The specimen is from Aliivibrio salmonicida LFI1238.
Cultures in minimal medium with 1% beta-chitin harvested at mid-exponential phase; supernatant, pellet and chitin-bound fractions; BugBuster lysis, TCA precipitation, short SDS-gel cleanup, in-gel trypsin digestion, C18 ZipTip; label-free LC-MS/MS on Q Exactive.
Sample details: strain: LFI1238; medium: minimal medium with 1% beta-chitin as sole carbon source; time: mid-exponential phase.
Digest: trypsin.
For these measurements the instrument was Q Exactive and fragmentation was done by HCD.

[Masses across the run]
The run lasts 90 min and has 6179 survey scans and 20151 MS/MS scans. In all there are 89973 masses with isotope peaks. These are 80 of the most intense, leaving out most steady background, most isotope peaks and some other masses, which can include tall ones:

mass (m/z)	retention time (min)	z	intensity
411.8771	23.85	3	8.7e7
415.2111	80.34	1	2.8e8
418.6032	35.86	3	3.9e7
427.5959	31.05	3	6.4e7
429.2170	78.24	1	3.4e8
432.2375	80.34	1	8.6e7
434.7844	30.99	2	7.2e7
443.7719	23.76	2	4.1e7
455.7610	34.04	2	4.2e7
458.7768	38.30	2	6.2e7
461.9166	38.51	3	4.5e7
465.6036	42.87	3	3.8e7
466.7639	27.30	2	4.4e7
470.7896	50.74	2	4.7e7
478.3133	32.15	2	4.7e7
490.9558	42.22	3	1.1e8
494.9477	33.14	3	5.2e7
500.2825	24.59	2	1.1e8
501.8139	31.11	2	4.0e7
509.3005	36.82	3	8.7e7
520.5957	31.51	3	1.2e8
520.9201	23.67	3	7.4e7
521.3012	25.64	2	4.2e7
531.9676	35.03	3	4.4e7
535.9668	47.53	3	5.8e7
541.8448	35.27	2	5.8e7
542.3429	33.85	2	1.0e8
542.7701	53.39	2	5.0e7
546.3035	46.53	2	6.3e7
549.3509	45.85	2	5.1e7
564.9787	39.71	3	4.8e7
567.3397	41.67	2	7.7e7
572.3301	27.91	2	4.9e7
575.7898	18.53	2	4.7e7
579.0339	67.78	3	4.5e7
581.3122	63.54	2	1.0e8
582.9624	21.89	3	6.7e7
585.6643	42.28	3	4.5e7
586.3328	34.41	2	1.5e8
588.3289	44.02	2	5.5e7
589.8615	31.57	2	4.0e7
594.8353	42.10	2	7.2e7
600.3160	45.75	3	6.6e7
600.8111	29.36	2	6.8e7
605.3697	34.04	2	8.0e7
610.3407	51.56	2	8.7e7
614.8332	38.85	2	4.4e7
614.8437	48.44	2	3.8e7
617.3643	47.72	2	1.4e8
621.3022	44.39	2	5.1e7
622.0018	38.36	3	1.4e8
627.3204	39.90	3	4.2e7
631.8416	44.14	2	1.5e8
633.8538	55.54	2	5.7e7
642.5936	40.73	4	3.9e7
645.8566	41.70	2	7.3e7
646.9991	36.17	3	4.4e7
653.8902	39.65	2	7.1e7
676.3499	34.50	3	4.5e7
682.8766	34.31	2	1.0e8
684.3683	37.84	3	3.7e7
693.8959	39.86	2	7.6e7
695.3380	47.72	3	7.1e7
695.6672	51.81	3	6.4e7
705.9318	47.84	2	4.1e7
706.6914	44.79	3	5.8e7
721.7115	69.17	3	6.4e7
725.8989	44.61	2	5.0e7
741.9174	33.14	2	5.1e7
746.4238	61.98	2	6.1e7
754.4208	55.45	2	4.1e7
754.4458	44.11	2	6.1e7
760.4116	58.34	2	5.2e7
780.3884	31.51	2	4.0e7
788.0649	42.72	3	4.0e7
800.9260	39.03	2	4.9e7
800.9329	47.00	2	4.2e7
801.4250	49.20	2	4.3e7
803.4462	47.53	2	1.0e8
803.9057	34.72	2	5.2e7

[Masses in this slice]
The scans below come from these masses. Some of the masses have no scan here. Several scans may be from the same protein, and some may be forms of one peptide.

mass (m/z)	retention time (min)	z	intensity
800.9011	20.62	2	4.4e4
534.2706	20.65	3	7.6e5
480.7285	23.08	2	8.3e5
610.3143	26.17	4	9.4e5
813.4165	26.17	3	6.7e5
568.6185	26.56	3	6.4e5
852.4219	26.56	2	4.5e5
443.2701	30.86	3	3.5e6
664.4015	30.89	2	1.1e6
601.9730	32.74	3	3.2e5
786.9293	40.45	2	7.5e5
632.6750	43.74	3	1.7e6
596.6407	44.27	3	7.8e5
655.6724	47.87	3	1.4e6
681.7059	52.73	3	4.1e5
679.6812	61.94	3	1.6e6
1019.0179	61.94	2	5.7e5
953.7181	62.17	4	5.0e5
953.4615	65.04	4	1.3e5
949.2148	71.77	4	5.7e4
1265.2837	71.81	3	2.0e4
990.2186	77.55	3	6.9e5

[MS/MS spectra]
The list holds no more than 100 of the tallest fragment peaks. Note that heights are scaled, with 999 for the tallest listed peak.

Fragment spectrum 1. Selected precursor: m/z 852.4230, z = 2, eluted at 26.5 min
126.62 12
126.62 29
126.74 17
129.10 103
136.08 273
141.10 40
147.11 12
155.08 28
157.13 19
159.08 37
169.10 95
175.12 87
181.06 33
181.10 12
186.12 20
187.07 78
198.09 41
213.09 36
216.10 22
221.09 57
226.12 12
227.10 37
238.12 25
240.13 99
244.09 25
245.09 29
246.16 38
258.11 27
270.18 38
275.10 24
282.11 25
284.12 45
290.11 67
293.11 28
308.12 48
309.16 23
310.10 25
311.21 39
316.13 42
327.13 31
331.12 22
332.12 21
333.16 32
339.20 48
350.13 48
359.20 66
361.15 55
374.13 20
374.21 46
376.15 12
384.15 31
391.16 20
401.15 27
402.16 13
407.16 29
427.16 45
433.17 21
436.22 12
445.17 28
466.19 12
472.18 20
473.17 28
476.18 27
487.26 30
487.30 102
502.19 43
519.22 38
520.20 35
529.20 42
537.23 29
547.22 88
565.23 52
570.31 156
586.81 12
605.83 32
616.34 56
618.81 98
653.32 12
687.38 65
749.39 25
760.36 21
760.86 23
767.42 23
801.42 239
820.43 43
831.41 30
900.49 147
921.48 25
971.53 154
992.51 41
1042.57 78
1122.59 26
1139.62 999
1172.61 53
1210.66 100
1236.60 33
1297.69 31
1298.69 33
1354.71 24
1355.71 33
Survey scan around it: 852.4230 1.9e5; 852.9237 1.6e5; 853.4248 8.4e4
Call: GEYGSAPAAVNAELQAR 0.99
Assignments:
y11: 1139.62
Imm-Y: 136.08
y7: 801.42
y11++: 570.31
y9: 971.53
y8: 900.49
y4: 487.30
y12: 1210.66
APA internal: 240.13
AP internal: 169.10
b6-H2O: 547.22
y1: 175.12
b2: 187.07
y10: 1042.57
YGS-H2O internal: 290.11
y6: 687.38
YG internal: 221.09
y5: 616.34
b6: 565.23
b3: 350.13
YGS internal: 308.12
PAAV internal: 339.20
y3: 374.21
GSA-H2O internal: 198.09
AP-CO internal: 141.10
y2: 246.16
a2: 159.08
y14 M+1: 1355.71
y13 M+1: 1298.69
y12++: 605.83
y13: 1297.69
a6: 537.23
b4: 407.16
EY internal: 293.11
b5-H2O: 476.18
y11-NH3: 1122.59
EY-H2O internal: 275.10
y14: 1354.71
GSA internal: 216.10
b3-H2O: 332.12

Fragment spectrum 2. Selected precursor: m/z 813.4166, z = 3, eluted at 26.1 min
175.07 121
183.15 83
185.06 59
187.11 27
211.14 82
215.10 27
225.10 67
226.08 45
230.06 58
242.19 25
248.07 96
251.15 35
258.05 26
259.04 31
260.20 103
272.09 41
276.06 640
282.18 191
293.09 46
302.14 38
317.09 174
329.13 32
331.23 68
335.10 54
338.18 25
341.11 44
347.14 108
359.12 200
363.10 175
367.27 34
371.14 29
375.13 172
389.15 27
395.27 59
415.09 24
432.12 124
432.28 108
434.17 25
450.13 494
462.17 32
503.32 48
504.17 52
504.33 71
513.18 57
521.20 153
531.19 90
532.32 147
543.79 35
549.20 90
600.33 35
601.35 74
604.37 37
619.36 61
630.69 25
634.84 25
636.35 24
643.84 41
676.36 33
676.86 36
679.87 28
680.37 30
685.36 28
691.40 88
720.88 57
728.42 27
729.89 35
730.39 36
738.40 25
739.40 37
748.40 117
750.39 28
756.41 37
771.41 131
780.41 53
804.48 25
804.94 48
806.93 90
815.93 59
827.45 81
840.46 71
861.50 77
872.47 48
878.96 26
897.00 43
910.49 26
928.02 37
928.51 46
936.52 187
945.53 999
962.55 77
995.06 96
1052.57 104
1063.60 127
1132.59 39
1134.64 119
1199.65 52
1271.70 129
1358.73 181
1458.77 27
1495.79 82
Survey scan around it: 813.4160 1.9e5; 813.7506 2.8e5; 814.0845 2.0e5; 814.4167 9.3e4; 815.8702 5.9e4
Call: SSC[Carbamidomethyl]DVPLALHSHATTGLSTATALK 0.99
Assignments:
y19++: 945.53
C[Carbamidomethyl]D internal: 276.06
b4: 450.13
PLA internal: 282.18
y19-H2O++: 936.52
y14: 1358.73
SC[Carbamidomethyl]D internal: 363.10
b3-H2O: 317.09
C[Carbamidomethyl]DV internal: 375.13
a5: 521.20
PLALH internal: 532.32
y13: 1271.70
y11: 1063.60
b4-H2O: 432.12
b2: 175.07
y12: 1134.64
y15++: 748.40
y4: 432.28
y21++: 1052.57
y2: 260.20
y20++: 995.06
SC[Carbamidomethyl] internal: 248.07
b5: 549.20
b5-H2O: 531.19
y7: 691.40
PL-CO internal: 183.15
y15: 1495.79
PL internal: 211.14
y9: 861.50
y10: 962.55
y17++: 840.46
y3: 331.23
HS internal: 225.10
PLALHS internal: 619.36
PLAL internal: 395.27
SC[Carbamidomethyl]-H2O internal: 230.06
b3: 335.10
y16++: 804.94
y5: 503.32
y18++: 897.00
y22++: 1132.59
y6: 604.37
LH internal: 251.15
SC[Carbamidomethyl]DV internal: 462.17
y14++ M+1: 680.37
y14++: 679.87
DV-CO internal: 187.11
DV internal: 215.10
LHS internal: 338.18
y8: 804.48
y2-H2O: 242.19
y13++: 636.35

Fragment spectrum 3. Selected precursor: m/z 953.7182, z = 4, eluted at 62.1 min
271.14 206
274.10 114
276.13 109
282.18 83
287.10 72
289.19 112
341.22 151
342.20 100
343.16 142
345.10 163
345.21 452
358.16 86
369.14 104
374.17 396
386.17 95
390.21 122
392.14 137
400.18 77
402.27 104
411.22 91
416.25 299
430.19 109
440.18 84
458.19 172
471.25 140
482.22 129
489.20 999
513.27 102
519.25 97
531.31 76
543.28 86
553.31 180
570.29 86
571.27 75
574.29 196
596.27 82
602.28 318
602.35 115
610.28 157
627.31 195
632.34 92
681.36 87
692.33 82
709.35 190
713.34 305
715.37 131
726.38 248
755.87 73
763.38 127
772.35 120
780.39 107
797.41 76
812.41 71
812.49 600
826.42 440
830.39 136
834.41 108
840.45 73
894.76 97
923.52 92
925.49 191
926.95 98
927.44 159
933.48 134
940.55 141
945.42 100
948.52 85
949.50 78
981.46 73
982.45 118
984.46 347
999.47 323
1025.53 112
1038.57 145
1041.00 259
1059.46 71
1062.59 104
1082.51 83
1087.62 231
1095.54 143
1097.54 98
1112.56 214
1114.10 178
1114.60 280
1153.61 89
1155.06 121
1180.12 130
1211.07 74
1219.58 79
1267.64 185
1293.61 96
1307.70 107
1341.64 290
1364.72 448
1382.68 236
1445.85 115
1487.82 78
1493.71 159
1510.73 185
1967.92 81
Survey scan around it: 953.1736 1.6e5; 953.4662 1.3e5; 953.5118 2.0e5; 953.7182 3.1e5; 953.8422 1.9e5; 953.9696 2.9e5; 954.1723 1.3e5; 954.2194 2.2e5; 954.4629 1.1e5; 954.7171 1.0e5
Call: AAEAGIDILDTAISSM[Oxidation]SQTYGHTPTETVVAMLEGTGR as its M+2 isotope 0.85
Assignments:
b7-H2O: 610.28
b4: 343.16
y9: 933.48
y7: 763.38
y4: 390.21
y8: 834.41
b6: 513.27
y5: 519.25
y6: 632.34
b5: 400.18

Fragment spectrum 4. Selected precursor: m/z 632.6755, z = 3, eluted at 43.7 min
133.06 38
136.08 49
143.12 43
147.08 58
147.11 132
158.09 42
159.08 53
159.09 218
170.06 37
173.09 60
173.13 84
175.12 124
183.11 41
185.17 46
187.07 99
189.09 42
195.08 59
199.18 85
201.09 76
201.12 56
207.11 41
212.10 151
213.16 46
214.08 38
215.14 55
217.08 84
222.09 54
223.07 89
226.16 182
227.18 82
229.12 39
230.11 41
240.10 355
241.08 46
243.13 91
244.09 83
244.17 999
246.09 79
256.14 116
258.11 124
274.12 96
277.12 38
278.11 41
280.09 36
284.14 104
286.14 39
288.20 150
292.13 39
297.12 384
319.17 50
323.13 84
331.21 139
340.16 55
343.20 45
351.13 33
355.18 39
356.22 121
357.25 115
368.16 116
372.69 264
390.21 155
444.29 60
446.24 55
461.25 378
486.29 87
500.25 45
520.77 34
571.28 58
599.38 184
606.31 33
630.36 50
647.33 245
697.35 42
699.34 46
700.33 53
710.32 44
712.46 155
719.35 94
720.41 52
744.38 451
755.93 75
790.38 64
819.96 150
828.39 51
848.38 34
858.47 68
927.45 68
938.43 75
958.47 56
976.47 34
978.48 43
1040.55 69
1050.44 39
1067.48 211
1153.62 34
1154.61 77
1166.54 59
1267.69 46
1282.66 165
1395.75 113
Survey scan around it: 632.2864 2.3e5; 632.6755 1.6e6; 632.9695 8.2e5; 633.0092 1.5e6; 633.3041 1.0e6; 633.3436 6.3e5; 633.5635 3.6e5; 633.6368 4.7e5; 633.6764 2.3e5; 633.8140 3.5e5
Call: EQGAADRLDEVLIEIPK 0.99
Assignments:
y2: 244.17
b3-H2O: 297.12
b2-H2O: 240.10
b10-H2O: 1067.48
y5: 599.38
y2-H2O: 226.16
y6: 712.46
y15++: 819.96
y1: 147.11
b2: 258.11
LIE internal: 356.22
b4-H2O: 368.16
y3: 357.25
y4: 486.29
b9-H2O: 938.43
y13++: 755.93
b11-H2O: 1166.54
y12++: 720.41
b2-NH3: 241.08
DRLD internal: 500.25
b7-H2O: 710.32
b13-NH3++: 697.35
a2: 230.11
Likely also present: AEGINYEAASFPWAASGR, charge 3, m/z 632.97; its peaks: y1 175.12, b2 201.09, y3 319.17, y4 390.21, y5 461.25, y6 647.33, y7 744.38, b8 848.38, y9 978.48

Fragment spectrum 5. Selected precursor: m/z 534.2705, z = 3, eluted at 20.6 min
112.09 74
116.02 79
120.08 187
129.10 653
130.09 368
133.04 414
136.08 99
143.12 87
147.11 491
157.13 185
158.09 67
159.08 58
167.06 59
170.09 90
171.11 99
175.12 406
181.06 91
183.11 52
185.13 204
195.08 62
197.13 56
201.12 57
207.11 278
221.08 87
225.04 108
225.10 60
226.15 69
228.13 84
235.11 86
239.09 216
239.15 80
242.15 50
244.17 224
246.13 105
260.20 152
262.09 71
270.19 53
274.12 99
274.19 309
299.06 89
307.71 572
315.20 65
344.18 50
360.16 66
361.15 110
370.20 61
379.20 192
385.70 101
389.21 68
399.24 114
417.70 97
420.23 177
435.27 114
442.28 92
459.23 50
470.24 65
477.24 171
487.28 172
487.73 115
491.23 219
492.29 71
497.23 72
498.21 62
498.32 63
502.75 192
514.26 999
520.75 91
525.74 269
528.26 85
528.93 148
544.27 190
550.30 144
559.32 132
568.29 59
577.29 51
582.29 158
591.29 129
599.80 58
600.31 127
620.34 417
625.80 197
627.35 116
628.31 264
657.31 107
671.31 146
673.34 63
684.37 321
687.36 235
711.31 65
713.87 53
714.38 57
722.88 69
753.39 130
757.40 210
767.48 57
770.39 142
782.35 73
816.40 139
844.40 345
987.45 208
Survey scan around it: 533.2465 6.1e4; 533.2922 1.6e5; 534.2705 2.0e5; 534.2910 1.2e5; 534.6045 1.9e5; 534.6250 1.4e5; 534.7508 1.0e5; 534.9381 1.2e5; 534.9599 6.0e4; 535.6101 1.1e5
Call: RLEDLGC[Carbamidomethyl]HSLC[Carbamidomethyl]IK 0.99
Assignments:
b4: 514.26
y1-H2O: 129.10
y1: 147.11
y5: 620.34
Imm-C(cam): 133.04
y1-NH3: 130.09
b7: 844.40
b6: 684.37
b9-H2O++: 525.74
b8++: 491.23
y6: 757.40
y6++: 379.20
y9++: 544.27
y3: 420.23
b10-H2O++: 582.29
y2: 260.20
b11++: 671.31
a7: 816.40
b10++: 591.29
b5: 627.35
y8++: 487.73
b3: 399.24
SLC[Carbamidomethyl] internal: 361.15
y11-H2O++: 657.31
parent-H2O+++: 528.26
Imm-R-NH3: 112.09
b4-NH3: 497.23
C[Carbamidomethyl]HSL internal: 498.21
y6-H2O++: 370.20
b2: 270.19

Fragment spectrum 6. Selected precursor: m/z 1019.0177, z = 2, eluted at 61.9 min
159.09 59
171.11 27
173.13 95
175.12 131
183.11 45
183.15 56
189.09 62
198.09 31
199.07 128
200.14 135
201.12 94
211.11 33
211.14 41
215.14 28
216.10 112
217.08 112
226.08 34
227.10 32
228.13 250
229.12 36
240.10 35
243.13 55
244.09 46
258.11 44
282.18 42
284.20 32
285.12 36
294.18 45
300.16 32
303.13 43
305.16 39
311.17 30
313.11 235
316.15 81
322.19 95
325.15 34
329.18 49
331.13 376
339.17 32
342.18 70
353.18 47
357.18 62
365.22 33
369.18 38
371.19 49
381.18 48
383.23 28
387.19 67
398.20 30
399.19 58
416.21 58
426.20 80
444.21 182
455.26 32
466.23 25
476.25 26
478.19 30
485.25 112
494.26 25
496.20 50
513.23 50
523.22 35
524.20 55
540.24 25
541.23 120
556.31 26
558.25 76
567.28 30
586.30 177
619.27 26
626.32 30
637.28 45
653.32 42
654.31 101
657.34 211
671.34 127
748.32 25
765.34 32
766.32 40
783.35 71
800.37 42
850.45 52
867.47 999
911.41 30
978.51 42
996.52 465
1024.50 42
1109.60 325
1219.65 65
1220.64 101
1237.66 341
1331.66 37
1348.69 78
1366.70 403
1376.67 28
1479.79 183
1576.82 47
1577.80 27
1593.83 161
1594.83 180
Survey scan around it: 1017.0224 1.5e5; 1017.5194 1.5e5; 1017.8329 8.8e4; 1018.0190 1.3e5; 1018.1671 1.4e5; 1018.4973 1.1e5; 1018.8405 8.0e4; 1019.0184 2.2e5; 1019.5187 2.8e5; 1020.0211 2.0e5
Call: DTNLNLEQLEPIATYFR 0.99
Assignments:
y7: 867.47
y8: 996.52
y11: 1366.70
b3: 331.13
y10: 1237.66
y9: 1109.60
NL internal: 228.13
b3-H2O: 313.11
y5: 657.34
y12: 1479.79
b4: 444.21
y13 M+1: 1594.83
y4: 586.30
y13: 1593.83
NL-CO internal: 200.14
y1: 175.12
b2-H2O: 199.07
b6: 671.34
b5-NH3: 541.23
b2: 217.08
TN internal: 216.10
y3: 485.25
b6-NH3: 654.31
y10-NH3: 1220.64
y2: 322.19
b4-H2O: 426.20
y11-H2O: 1348.69
b5: 558.25
b7-NH3: 783.35
NLN internal: 342.18
y10-H2O: 1219.65
a2: 189.09
NLE internal: 357.18
a4: 416.21
PI-CO internal: 183.15
LE internal: 243.13
y7-NH3: 850.45
TNL internal: 329.18
LEQ internal: 371.19
LEQ-H2O internal: 353.18
EQ internal: 258.11
a3: 303.13
b6-H2O: 653.32
PIA internal: 282.18
b7: 800.37
b9-NH3: 1024.50
y8-H2O: 978.51
PI internal: 211.14
y2-NH3: 305.16
EQ-H2O internal: 240.10
EP internal: 227.10
NLNL internal: 455.26
NLE-H2O internal: 339.17
TN-H2O internal: 198.09
TNL-H2O internal: 311.17
b8-NH3: 911.41
LE-CO internal: 215.14
PIAT internal: 383.23
b5-H2O: 540.24

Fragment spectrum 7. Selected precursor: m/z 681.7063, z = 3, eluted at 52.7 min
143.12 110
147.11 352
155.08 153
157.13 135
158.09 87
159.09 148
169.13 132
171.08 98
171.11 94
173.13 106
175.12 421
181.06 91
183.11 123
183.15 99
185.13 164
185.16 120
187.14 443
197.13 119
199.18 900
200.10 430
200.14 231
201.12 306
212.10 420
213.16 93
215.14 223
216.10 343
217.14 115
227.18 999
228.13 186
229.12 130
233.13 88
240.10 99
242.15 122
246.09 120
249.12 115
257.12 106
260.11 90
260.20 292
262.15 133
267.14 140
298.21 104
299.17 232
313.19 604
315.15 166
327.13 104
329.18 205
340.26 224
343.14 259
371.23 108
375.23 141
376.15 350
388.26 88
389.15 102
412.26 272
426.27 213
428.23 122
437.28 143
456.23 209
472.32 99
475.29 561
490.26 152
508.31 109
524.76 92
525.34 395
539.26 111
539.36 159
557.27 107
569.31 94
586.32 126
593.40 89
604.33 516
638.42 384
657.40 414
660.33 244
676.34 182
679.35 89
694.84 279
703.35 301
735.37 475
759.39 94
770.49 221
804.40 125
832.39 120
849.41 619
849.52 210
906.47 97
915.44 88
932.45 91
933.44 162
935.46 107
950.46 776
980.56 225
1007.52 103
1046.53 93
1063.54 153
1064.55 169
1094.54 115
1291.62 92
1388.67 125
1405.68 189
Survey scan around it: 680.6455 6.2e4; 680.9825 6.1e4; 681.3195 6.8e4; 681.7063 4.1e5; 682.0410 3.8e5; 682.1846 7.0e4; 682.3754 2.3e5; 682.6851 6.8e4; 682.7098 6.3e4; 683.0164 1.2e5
Call: ILIAQVPGGMLTNMESQLK 0.99
Assignments:
b2: 227.18
a2: 199.18
y8: 950.46
y7: 849.41
IAQ internal: 313.19
y4: 475.29
y5: 604.33
y6: 735.37
LT-CO internal: 187.14
AQ internal: 200.10
PGG internal: 212.10
b6: 638.42
y1: 147.11
TN internal: 216.10
y13++: 703.35
y2: 260.20
y13-NH3++: 694.84
IAQV internal: 412.26
PGGM internal: 343.14
AQV internal: 299.17
QV-CO internal: 200.14
b10: 980.56
b3: 340.26
LT internal: 215.14
LIAQ internal: 426.27
b9: 849.52
PGGML internal: 456.23
LTN internal: 329.18
y13: 1405.68
QV internal: 228.13
y9 M+1: 1064.55
IA internal: 185.13
y8-NH3: 933.44
b5: 539.36
PG internal: 155.08
y9: 1063.54
IA-CO internal: 157.13
VP-CO internal: 169.13
y5-H2O: 586.32
y13-NH3: 1388.67
QL internal: 242.15
y7-NH3: 832.39
NM internal: 246.09
VP internal: 197.13
y3-NH3: 371.23
PGGMLT internal: 557.27
LIA internal: 298.21
y9-NH3: 1046.53
y8-H2O: 932.45
y3: 388.26

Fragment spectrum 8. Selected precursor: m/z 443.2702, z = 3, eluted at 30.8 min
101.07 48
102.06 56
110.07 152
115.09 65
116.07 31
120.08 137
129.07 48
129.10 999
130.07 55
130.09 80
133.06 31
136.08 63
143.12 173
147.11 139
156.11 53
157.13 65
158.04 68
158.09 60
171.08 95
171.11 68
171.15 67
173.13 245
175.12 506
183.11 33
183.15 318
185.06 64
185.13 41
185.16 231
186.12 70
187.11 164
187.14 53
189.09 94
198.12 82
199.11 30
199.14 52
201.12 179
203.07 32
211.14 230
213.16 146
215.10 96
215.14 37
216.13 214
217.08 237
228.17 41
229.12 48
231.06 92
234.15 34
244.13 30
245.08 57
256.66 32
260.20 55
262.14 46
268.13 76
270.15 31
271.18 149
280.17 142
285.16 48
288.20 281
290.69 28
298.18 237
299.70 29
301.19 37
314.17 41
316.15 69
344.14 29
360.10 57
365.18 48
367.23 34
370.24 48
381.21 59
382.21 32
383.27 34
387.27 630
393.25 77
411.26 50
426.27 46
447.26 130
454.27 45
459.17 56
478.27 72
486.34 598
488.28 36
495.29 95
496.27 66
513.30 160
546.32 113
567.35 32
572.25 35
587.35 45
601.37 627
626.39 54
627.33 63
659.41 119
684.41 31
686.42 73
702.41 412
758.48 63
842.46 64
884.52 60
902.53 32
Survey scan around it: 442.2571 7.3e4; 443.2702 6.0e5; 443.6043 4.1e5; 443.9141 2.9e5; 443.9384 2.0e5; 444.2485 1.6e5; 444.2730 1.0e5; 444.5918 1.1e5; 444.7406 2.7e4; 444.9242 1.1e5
Call: SKPLSITDVVLR 0.95
Assignments:
y3: 387.27
y5: 601.37
y4: 486.34
y1: 175.12
y6: 702.41
y2: 288.20
PLS internal: 298.18
b2: 216.13
b5: 513.30
y2-NH3: 271.18
PLS-H2O internal: 280.17
b5-H2O: 495.29
b2-H2O: 198.12
TDV internal: 316.15
b5-NH3: 496.27
b8: 842.46
PLSITD internal: 627.33
y1-NH3: 158.09
y8-H2O: 884.52
b6: 626.39
PLSI internal: 411.26
y3-NH3: 370.24
b4: 426.27
DVV internal: 314.17
y5++: 301.19
y8: 902.53
y6-H2O: 684.41
b2-NH3: 199.11

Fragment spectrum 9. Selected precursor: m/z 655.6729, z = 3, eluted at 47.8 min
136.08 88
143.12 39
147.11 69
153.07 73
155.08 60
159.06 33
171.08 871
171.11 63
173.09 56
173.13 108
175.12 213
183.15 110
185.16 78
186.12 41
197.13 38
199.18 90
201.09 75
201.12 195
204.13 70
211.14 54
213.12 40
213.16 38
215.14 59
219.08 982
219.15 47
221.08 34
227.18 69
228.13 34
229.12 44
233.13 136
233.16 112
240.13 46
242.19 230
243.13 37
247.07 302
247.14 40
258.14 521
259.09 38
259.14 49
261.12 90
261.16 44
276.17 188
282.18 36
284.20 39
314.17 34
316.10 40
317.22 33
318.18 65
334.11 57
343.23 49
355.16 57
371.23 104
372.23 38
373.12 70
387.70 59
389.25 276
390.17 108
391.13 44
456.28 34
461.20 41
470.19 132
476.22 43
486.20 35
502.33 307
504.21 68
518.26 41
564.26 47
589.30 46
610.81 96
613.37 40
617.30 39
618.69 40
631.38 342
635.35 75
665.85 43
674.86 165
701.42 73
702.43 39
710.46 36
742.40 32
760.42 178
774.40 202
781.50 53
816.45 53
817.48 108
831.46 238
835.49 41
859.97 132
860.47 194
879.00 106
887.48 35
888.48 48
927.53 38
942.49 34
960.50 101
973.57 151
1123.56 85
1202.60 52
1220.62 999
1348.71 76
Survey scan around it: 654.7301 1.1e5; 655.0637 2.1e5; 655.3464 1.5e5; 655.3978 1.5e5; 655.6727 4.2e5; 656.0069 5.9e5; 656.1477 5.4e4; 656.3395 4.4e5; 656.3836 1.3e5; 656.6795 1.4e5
Call: DMSGLLKPYEAEELITR 0.99
Assignments:
y10: 1220.62
a2: 219.08
SGL internal: 258.14
y5: 631.38
y4: 502.33
b2: 247.07
y3: 389.25
y7: 831.46
LK internal: 242.19
y1: 175.12
y15++ M+1: 860.47
y2: 276.17
y6: 760.42
y11++: 674.86
PY-CO internal: 233.13
y15++: 859.97
PYE internal: 390.17
SGLL internal: 371.23
y8: 960.50
y10++: 610.81
LL-CO internal: 199.18
PY internal: 261.12
Imm-Y: 136.08
y9: 1123.56
y11: 1348.71
EA internal: 201.09
b4-H2O: 373.12
LL internal: 227.18
b5: 504.21
GL internal: 171.11
IT internal: 215.14
b3: 334.11
EA-CO internal: 173.09
y14++: 816.45
y10-H2O: 1202.60
y2-NH3: 259.14
SGL-H2O internal: 240.13
a6: 589.30
b4: 391.13
y11-H2O++: 665.85
a5: 476.22
y3-H2O++: 186.12
PYEA internal: 461.20
KPYE internal: 518.26
b3-H2O: 316.10
y5-H2O: 613.37
GL-CO internal: 143.12
GLL internal: 284.20
b6: 617.30
IT-H2O internal: 197.13
EE internal: 259.09
y3-NH3: 372.23
EL internal: 243.13
b5-H2O: 486.20
y8-H2O: 942.49

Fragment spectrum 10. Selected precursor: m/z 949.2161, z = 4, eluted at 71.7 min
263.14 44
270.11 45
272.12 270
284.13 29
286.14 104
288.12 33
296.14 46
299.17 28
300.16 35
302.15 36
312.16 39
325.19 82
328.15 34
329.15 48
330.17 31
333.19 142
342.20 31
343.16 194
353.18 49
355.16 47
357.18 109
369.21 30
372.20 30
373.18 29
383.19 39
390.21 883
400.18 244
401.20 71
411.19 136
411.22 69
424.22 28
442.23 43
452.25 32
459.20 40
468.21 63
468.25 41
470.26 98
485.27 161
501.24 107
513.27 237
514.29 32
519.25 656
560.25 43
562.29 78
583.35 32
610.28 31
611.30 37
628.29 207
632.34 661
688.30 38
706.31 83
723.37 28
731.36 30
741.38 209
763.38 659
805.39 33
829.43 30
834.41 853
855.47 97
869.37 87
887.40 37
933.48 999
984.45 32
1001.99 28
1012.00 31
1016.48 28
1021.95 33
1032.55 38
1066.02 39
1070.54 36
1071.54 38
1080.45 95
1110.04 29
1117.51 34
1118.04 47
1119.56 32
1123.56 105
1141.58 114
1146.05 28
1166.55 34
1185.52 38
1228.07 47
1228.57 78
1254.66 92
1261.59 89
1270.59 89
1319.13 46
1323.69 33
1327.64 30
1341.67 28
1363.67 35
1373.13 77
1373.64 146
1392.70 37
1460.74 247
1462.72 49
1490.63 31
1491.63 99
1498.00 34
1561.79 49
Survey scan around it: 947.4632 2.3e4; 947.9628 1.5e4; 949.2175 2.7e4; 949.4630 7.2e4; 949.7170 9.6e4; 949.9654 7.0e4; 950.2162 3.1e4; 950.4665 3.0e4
Call: AAEAGIDILDTAISSMSQTYGHTPTETVVAMLEGTGR 0.99
Assignments:
y9: 933.48
y4: 390.21
y8: 834.41
y6: 632.34
y7: 763.38
y5: 519.25
b3: 272.12
y14: 1460.74
b5: 400.18
b6: 513.27
b8: 741.38
b7: 628.29
b4: 343.16
a6: 485.27
b27-NH3++ M+1: 1373.64
y3: 333.19
b12: 1141.58
AGID internal: 357.18
y5-H2O: 501.24
b12-H2O: 1123.56
GID internal: 286.14
b13: 1254.66
y24-H2O++: 1261.59
y24++: 1270.59
b27-NH3++: 1373.13
LDTA internal: 401.20
y15: 1561.79
AEAG internal: 329.15
y21++: 1118.04
GHT internal: 296.14
DTA-H2O internal: 270.11
TYGH internal: 459.20
LDT-H2O internal: 312.16
b11 M+1: 1071.54
y10: 1032.55
VAM internal: 302.15
b11: 1070.54
TPT internal: 300.16
PTE internal: 328.15
b14-H2O: 1323.69
DTA internal: 288.12
b7-H2O: 610.28
IDI internal: 342.20
LDT internal: 330.17
y4-H2O: 372.20
y4-NH3: 373.18
b8-H2O: 723.37

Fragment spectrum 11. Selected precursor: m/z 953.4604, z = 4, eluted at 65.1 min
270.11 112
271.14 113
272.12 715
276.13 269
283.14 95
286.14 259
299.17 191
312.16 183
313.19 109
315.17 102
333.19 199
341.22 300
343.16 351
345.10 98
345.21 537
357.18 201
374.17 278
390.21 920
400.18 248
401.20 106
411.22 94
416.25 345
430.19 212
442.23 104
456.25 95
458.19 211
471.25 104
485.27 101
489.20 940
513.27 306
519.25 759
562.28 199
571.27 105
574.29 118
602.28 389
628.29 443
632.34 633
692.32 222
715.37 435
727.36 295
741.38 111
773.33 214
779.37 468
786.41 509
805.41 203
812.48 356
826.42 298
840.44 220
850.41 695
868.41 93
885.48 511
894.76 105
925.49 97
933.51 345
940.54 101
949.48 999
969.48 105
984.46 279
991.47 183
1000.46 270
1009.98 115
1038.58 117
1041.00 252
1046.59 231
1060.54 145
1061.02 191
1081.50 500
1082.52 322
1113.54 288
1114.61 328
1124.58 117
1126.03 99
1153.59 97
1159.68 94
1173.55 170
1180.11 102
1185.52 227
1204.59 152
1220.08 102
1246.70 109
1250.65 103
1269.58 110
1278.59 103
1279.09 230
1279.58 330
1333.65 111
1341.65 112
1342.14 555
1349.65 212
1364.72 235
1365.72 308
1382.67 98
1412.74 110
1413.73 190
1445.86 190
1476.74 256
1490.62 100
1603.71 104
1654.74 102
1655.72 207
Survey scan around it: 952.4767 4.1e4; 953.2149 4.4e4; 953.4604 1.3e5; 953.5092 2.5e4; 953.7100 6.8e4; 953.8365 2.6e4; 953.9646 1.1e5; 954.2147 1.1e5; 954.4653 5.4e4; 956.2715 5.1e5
Call: AAEAGIDILDTAISSMSQTYGHTPTETVVAM[Oxidation]LEGTGR as its M+1 isotope 0.99
Assignments:
y9: 949.48
y4: 390.21
y5: 519.25
b3: 272.12
y8: 850.41
y6: 632.34
y9-CH4SO: 885.48
y8-CH4SO: 786.41
y7: 779.37
b7: 628.29
y7-CH4SO: 715.37
b4: 343.16
y20++: 1082.52
b6: 513.27
GID internal: 286.14
y14: 1476.74
b5: 400.18
y24++ M+1: 1279.09
AGID internal: 357.18
y3: 333.19
y14-CH4SO M+1: 1413.73
y19-NH3++: 1009.98
b8: 741.38
y14-CH4SO: 1412.74
y24-H2O++: 1269.58
LDTA internal: 401.20
b10: 969.48
y24++: 1278.59
a4: 315.17
a6: 485.27
y21++: 1126.03

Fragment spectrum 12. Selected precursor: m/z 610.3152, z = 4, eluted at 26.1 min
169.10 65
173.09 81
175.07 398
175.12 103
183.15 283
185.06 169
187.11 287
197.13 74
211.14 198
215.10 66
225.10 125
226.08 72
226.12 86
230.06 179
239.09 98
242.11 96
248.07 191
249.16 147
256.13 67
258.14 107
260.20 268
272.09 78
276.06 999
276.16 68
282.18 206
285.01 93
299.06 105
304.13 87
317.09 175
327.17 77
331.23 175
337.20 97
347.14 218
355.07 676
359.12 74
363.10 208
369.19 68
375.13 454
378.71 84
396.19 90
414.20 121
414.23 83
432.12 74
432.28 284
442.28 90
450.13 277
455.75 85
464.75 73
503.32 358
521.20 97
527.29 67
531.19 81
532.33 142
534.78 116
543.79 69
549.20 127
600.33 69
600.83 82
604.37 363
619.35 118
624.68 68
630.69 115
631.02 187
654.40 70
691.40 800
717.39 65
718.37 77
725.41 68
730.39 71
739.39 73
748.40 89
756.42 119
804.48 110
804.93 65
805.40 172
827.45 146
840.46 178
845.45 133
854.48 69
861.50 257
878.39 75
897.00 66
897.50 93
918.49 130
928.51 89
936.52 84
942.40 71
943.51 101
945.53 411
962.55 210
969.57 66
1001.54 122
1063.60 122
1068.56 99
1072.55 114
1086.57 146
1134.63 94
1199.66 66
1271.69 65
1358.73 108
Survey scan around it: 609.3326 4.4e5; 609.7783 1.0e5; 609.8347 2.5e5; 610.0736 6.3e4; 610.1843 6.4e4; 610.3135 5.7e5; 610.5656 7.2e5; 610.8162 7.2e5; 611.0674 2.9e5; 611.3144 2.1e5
Same neutral mass as scan 2, in a different charge state and at about the same time. The peaks in common include that scan's y12, y13, y14, y15++, y16++, y17++, y18++ and y19++.
Call: SSC[Carbamidomethyl]DVPLALHSHATTGLSTATALK 0.99
Assignments:
y7: 691.40
C[Carbamidomethyl]DV internal: 375.13
y19++: 945.53
b2: 175.07
y6: 604.37
y5: 503.32
y4: 432.28
b4: 450.13
y2: 260.20
y9: 861.50
y10: 962.55
SC[Carbamidomethyl]D internal: 363.10
PLA internal: 282.18
y19+++ M+1: 631.02
y17++: 840.46
y3: 331.23
b3-H2O: 317.09
PLALH internal: 532.33
b5: 549.20
y11: 1063.60
PLALHS internal: 619.35
y19+++: 630.69
y8: 804.48
y14: 1358.73
GLS internal: 258.14
y7-H2O++: 337.20
a5: 521.20
y12: 1134.63
y18++ M+1: 897.50
y15++: 748.40
y19-H2O++: 936.52
b5-H2O: 531.19
b4-H2O: 432.12
y15-H2O++: 739.39
y18++: 897.00
y13: 1271.69
y16++: 804.93

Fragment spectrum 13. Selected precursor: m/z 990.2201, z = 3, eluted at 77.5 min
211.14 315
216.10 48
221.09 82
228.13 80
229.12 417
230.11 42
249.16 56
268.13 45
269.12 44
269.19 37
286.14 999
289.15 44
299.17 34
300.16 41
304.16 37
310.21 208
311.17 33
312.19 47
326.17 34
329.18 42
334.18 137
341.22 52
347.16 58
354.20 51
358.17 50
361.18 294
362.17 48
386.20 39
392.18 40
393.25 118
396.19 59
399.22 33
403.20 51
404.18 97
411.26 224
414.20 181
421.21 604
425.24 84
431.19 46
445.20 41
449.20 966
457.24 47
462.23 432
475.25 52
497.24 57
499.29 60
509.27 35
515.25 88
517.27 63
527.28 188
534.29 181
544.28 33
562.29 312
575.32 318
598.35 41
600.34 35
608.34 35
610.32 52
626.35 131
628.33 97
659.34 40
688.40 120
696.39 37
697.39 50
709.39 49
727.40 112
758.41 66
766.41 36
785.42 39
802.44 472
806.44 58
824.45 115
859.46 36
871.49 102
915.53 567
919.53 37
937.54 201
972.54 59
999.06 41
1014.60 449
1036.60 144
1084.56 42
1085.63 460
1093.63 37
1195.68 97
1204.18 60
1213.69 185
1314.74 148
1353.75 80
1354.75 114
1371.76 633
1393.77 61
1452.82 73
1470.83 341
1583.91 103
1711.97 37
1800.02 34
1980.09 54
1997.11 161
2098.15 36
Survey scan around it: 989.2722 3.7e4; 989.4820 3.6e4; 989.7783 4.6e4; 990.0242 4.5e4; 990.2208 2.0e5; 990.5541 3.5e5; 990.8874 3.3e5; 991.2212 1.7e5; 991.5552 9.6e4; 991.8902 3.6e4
Call: DLGYIPLVTPTSQIVGTQAVINILTGER 0.98
Assignments:
b3: 286.14
b4: 449.20
y13: 1371.76
a4: 421.21
y8: 915.53
y7: 802.44
y10: 1085.63
y9: 1014.60
y4: 462.23
b2: 229.12
y14: 1470.83
y5: 575.32
IP internal: 211.14
b5: 562.29
y3: 361.18
PLVT internal: 411.26
PLV internal: 310.21
PTSQI internal: 527.28
y11: 1213.69
PTSQ internal: 414.20
a5: 534.29
y19: 1997.11
y12: 1314.74
LGY internal: 334.18
PTSQIV internal: 626.35
y6: 688.40
y13-H2O M+1: 1354.75
y14-NH3++: 727.40
y15: 1583.91
b8: 871.49
y11-H2O: 1195.68
GY internal: 221.09
y13-H2O: 1353.75
IN internal: 228.13
y14-H2O: 1452.82
y23++: 1204.18
y9-NH3++: 499.29
b9: 972.54
QIV internal: 341.22
GTQA internal: 358.17
SQ internal: 216.10
b4-H2O: 431.19
b3-H2O: 268.13
TQ internal: 230.11
SQI internal: 329.18
TPT internal: 300.16
y19++: 999.06
y4-NH3: 445.20
b6: 659.34
y7-NH3: 785.42
VGTQ internal: 386.20
y2: 304.16
y16: 1711.97
y20: 2098.15
QAV internal: 299.17
VTPT internal: 399.22
b5-H2O: 544.28
SQI-H2O internal: 311.17

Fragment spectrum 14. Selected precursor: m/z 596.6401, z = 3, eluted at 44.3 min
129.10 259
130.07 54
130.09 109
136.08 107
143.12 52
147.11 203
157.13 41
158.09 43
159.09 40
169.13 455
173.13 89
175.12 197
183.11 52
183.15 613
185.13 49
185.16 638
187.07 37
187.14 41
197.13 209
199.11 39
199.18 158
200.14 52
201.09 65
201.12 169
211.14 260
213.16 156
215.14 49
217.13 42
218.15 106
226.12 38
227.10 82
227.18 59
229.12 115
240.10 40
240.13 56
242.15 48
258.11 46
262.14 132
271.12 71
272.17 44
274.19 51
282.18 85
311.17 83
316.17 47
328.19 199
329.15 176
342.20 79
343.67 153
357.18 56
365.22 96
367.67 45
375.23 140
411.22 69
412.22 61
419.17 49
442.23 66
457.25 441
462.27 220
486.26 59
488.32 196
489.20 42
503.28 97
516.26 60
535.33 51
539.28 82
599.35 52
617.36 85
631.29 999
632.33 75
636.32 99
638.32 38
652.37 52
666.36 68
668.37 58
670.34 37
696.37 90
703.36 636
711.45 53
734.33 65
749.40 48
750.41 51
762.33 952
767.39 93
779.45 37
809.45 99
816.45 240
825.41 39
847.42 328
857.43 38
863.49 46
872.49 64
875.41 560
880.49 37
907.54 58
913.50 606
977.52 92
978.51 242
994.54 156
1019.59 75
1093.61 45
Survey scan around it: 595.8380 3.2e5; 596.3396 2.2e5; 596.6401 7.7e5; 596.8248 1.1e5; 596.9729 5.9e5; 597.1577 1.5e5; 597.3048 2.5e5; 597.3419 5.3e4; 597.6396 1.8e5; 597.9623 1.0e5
Call: MRVEDMLPIAEQLDK 0.99
Assignments:
b5: 631.29
b6: 762.33
y6: 703.36
y8: 913.50
b7: 875.41
y8++: 457.25
a7: 847.42
y1-H2O: 129.10
y7: 816.45
y1: 147.11
AEQ internal: 329.15
y6-NH3++: 343.67
y2: 262.14
y1-NH3: 130.09
y4: 503.28
PIA internal: 282.18
PIAEQ internal: 539.28
y5: 632.33
b2-NH3: 271.12
PIAE internal: 411.22
IAEQ internal: 442.23
a6: 734.33
b4: 516.26
y4-NH3: 486.26
QLD internal: 357.18
PIAEQL internal: 652.37
Likely also present: PVNTIMGLFAK, charge 2, m/z 595.84; its peaks: b2 197.13, y2 218.15, b3 311.17, y3 365.22, b4 412.22, y5 535.33, y6 666.36, y7 779.45, y8 880.49, y9 994.54, y10 1093.61

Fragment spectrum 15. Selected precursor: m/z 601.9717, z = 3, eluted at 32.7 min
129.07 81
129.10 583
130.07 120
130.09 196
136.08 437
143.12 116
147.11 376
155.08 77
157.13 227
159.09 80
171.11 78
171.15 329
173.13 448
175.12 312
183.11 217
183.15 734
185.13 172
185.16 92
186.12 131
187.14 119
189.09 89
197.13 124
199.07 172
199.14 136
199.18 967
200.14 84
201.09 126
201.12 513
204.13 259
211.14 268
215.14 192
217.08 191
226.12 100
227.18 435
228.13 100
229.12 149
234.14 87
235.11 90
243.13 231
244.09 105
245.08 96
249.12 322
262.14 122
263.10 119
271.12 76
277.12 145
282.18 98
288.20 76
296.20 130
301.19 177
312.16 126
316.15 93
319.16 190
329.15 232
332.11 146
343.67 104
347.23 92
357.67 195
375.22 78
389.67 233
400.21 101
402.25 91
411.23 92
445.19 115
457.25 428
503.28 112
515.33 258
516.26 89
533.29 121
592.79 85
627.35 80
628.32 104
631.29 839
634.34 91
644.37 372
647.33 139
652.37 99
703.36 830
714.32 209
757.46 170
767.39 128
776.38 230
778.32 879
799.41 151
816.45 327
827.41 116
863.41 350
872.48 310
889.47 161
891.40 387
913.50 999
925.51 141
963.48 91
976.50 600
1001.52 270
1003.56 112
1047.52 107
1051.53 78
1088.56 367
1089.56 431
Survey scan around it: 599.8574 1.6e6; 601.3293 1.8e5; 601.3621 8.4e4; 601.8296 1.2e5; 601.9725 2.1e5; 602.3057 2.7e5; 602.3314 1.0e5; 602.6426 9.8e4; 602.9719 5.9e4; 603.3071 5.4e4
Against scan 14, the neutral mass is about 15.99 Da heavier. Shared peaks include that scan's b5, y1, y2, y4, y6, y7, y8 and y8++. Moved by the same mass: that scan's b6 to 778.32, b7 to 891.40.
Call: MRVEDM[Oxidation]LPIAEQLDK 0.99
Assignments:
y8: 913.50
b6: 778.32
b5: 631.29
y6: 703.36
y1-H2O: 129.10
y8++: 457.25
b7: 891.40
y1: 147.11
a7: 863.41
y7: 816.45
b6++: 389.67
AEQ internal: 329.15
b6-CH4SO: 714.32
y1-NH3: 130.09
y2: 262.14
b7-CH4SO: 827.41
y4: 503.28
y6-NH3++: 343.67
y7-NH3++: 400.21
PIAEQL internal: 652.37
PIA internal: 282.18
b5++: 316.15
PIAE internal: 411.23
b4: 516.26
y3: 375.22
b2-NH3: 271.12

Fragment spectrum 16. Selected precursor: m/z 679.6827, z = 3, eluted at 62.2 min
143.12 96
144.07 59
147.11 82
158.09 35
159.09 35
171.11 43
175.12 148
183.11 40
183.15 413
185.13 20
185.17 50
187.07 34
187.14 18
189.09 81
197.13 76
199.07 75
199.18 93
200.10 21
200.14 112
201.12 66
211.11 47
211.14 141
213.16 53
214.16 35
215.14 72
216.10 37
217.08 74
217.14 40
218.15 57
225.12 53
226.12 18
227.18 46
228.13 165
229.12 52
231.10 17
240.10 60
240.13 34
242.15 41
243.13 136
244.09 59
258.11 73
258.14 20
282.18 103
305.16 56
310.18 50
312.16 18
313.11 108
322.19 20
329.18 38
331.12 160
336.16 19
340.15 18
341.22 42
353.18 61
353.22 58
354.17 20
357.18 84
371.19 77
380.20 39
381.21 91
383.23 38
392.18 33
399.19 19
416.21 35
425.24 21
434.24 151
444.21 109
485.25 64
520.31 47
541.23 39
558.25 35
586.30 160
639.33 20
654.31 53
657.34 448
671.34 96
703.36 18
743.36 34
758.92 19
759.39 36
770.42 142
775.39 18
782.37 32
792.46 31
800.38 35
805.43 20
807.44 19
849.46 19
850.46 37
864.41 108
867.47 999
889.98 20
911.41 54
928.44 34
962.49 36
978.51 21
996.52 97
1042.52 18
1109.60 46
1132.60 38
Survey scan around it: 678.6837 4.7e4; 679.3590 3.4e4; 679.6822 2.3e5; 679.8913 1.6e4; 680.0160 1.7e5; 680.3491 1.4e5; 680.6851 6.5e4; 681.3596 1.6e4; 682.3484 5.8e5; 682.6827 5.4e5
The same neutral mass as scan 6, in a different charge state and at about the same time. Recurring here: scan 6's y1, y2, y3, y4, y5, y7, y8 and y9.
Call: DTNLNLEQLEPIATYFR 0.99
Assignments:
y7: 867.47
y5: 657.34
PI-CO internal: 183.15
NL internal: 228.13
y4: 586.30
b3: 331.12
y7++: 434.24
y1: 175.12
y6: 770.42
PI internal: 211.14
LE internal: 243.13
NL-CO internal: 200.14
b4: 444.21
b3-H2O: 313.11
PIA internal: 282.18
y8: 996.52
b6: 671.34
NLE internal: 357.18
a2: 189.09
LEQ internal: 371.19
b2-H2O: 199.07
b2: 217.08
EQ internal: 258.11
LE-CO internal: 215.14
y3: 485.25
LEQ-H2O internal: 353.18
EQ-H2O internal: 240.10
y2-NH3: 305.16
b8-NH3: 911.41
LE-H2O internal: 225.12
b6-NH3: 654.31
y9: 1109.60
LNL internal: 341.22
QL internal: 242.15
b5-NH3: 541.23
PIAT internal: 383.23
TNL internal: 329.18
TN internal: 216.10
QL-CO internal: 214.16
b7: 800.38
b5: 558.25
a4: 416.21
y1-NH3: 158.09
b8: 928.44
b7-H2O: 782.37
y7-H2O++: 425.24
y8-H2O: 978.51
IA internal: 185.13
y2: 322.19
y5-H2O: 639.33
y7-H2O: 849.46
ATY internal: 336.16

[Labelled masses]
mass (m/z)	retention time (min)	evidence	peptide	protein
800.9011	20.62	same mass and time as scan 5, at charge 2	RLEDLGC[Carbamidomethyl]HSLC[Carbamidomethyl]IK	Oxaloacetate decarboxylase 2, subunit alpha (B6EGA9)
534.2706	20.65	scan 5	RLEDLGC[Carbamidomethyl]HSLC[Carbamidomethyl]IK	Oxaloacetate decarboxylase 2, subunit alpha (B6EGA9)
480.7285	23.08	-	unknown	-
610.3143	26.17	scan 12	SSC[Carbamidomethyl]DVPLALHSHATTGLSTATALK	Oxaloacetate decarboxylase 2, subunit alpha (B6EGA9)
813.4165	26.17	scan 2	SSC[Carbamidomethyl]DVPLALHSHATTGLSTATALK	Oxaloacetate decarboxylase 2, subunit alpha (B6EGA9)
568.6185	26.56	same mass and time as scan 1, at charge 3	GEYGSAPAAVNAELQAR	Oxaloacetate decarboxylase 2, subunit alpha (B6EGA9)
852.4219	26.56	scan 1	GEYGSAPAAVNAELQAR	Oxaloacetate decarboxylase 2, subunit alpha (B6EGA9)
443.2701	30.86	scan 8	SKPLSITDVVLR	Oxaloacetate decarboxylase 2, subunit alpha (B6EGA9)
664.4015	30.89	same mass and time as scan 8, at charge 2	SKPLSITDVVLR	Oxaloacetate decarboxylase 2, subunit alpha (B6EGA9)
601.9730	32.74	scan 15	MRVEDM[Oxidation]LPIAEQLDK	Oxaloacetate decarboxylase 2, subunit alpha (B6EGA9)
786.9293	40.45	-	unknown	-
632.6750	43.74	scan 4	EQGAADRLDEVLIEIPK	Oxaloacetate decarboxylase 2, subunit alpha (B6EGA9)
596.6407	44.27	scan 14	MRVEDMLPIAEQLDK	Oxaloacetate decarboxylase 2, subunit alpha (B6EGA9)
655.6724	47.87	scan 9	DMSGLLKPYEAEELITR	Oxaloacetate decarboxylase 2, subunit alpha (B6EGA9)
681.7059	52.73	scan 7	ILIAQVPGGMLTNMESQLK	Oxaloacetate decarboxylase 2, subunit alpha (B6EGA9)
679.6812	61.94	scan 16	DTNLNLEQLEPIATYFR	Oxaloacetate decarboxylase 2, subunit alpha (B6EGA9)
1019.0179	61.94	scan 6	DTNLNLEQLEPIATYFR	Oxaloacetate decarboxylase 2, subunit alpha (B6EGA9)
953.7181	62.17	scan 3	AAEAGIDILDTAISSM[Oxidation]SQTYGHTPTETVVAMLEGTGR as its M+2 isotope	Oxaloacetate decarboxylase 2, subunit alpha (B6EGA9)
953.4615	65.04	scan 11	AAEAGIDILDTAISSMSQTYGHTPTETVVAM[Oxidation]LEGTGR as its M+1 isotope	Oxaloacetate decarboxylase 2, subunit alpha (B6EGA9)
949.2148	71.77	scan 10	AAEAGIDILDTAISSMSQTYGHTPTETVVAMLEGTGR	Oxaloacetate decarboxylase 2, subunit alpha (B6EGA9)
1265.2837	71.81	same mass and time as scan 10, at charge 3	AAEAGIDILDTAISSMSQTYGHTPTETVVAMLEGTGR	Oxaloacetate decarboxylase 2, subunit alpha (B6EGA9)
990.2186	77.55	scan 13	DLGYIPLVTPTSQIVGTQAVINILTGER	Oxaloacetate decarboxylase 2, subunit alpha (B6EGA9)

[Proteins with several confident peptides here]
- Scans 1, 2, 3, 4, 5, 6, 7, 8, 9, 10, 11, 12, 13, 14, 15 and 16: 11 peptides of Oxaloacetate decarboxylase 2, subunit alpha (VSAL_I0639, B6EGA9). These scans cover residues 2-13, 24-38, 163-192, 195-272, 292-327, 331-358 and 372-388 of its 595 residues.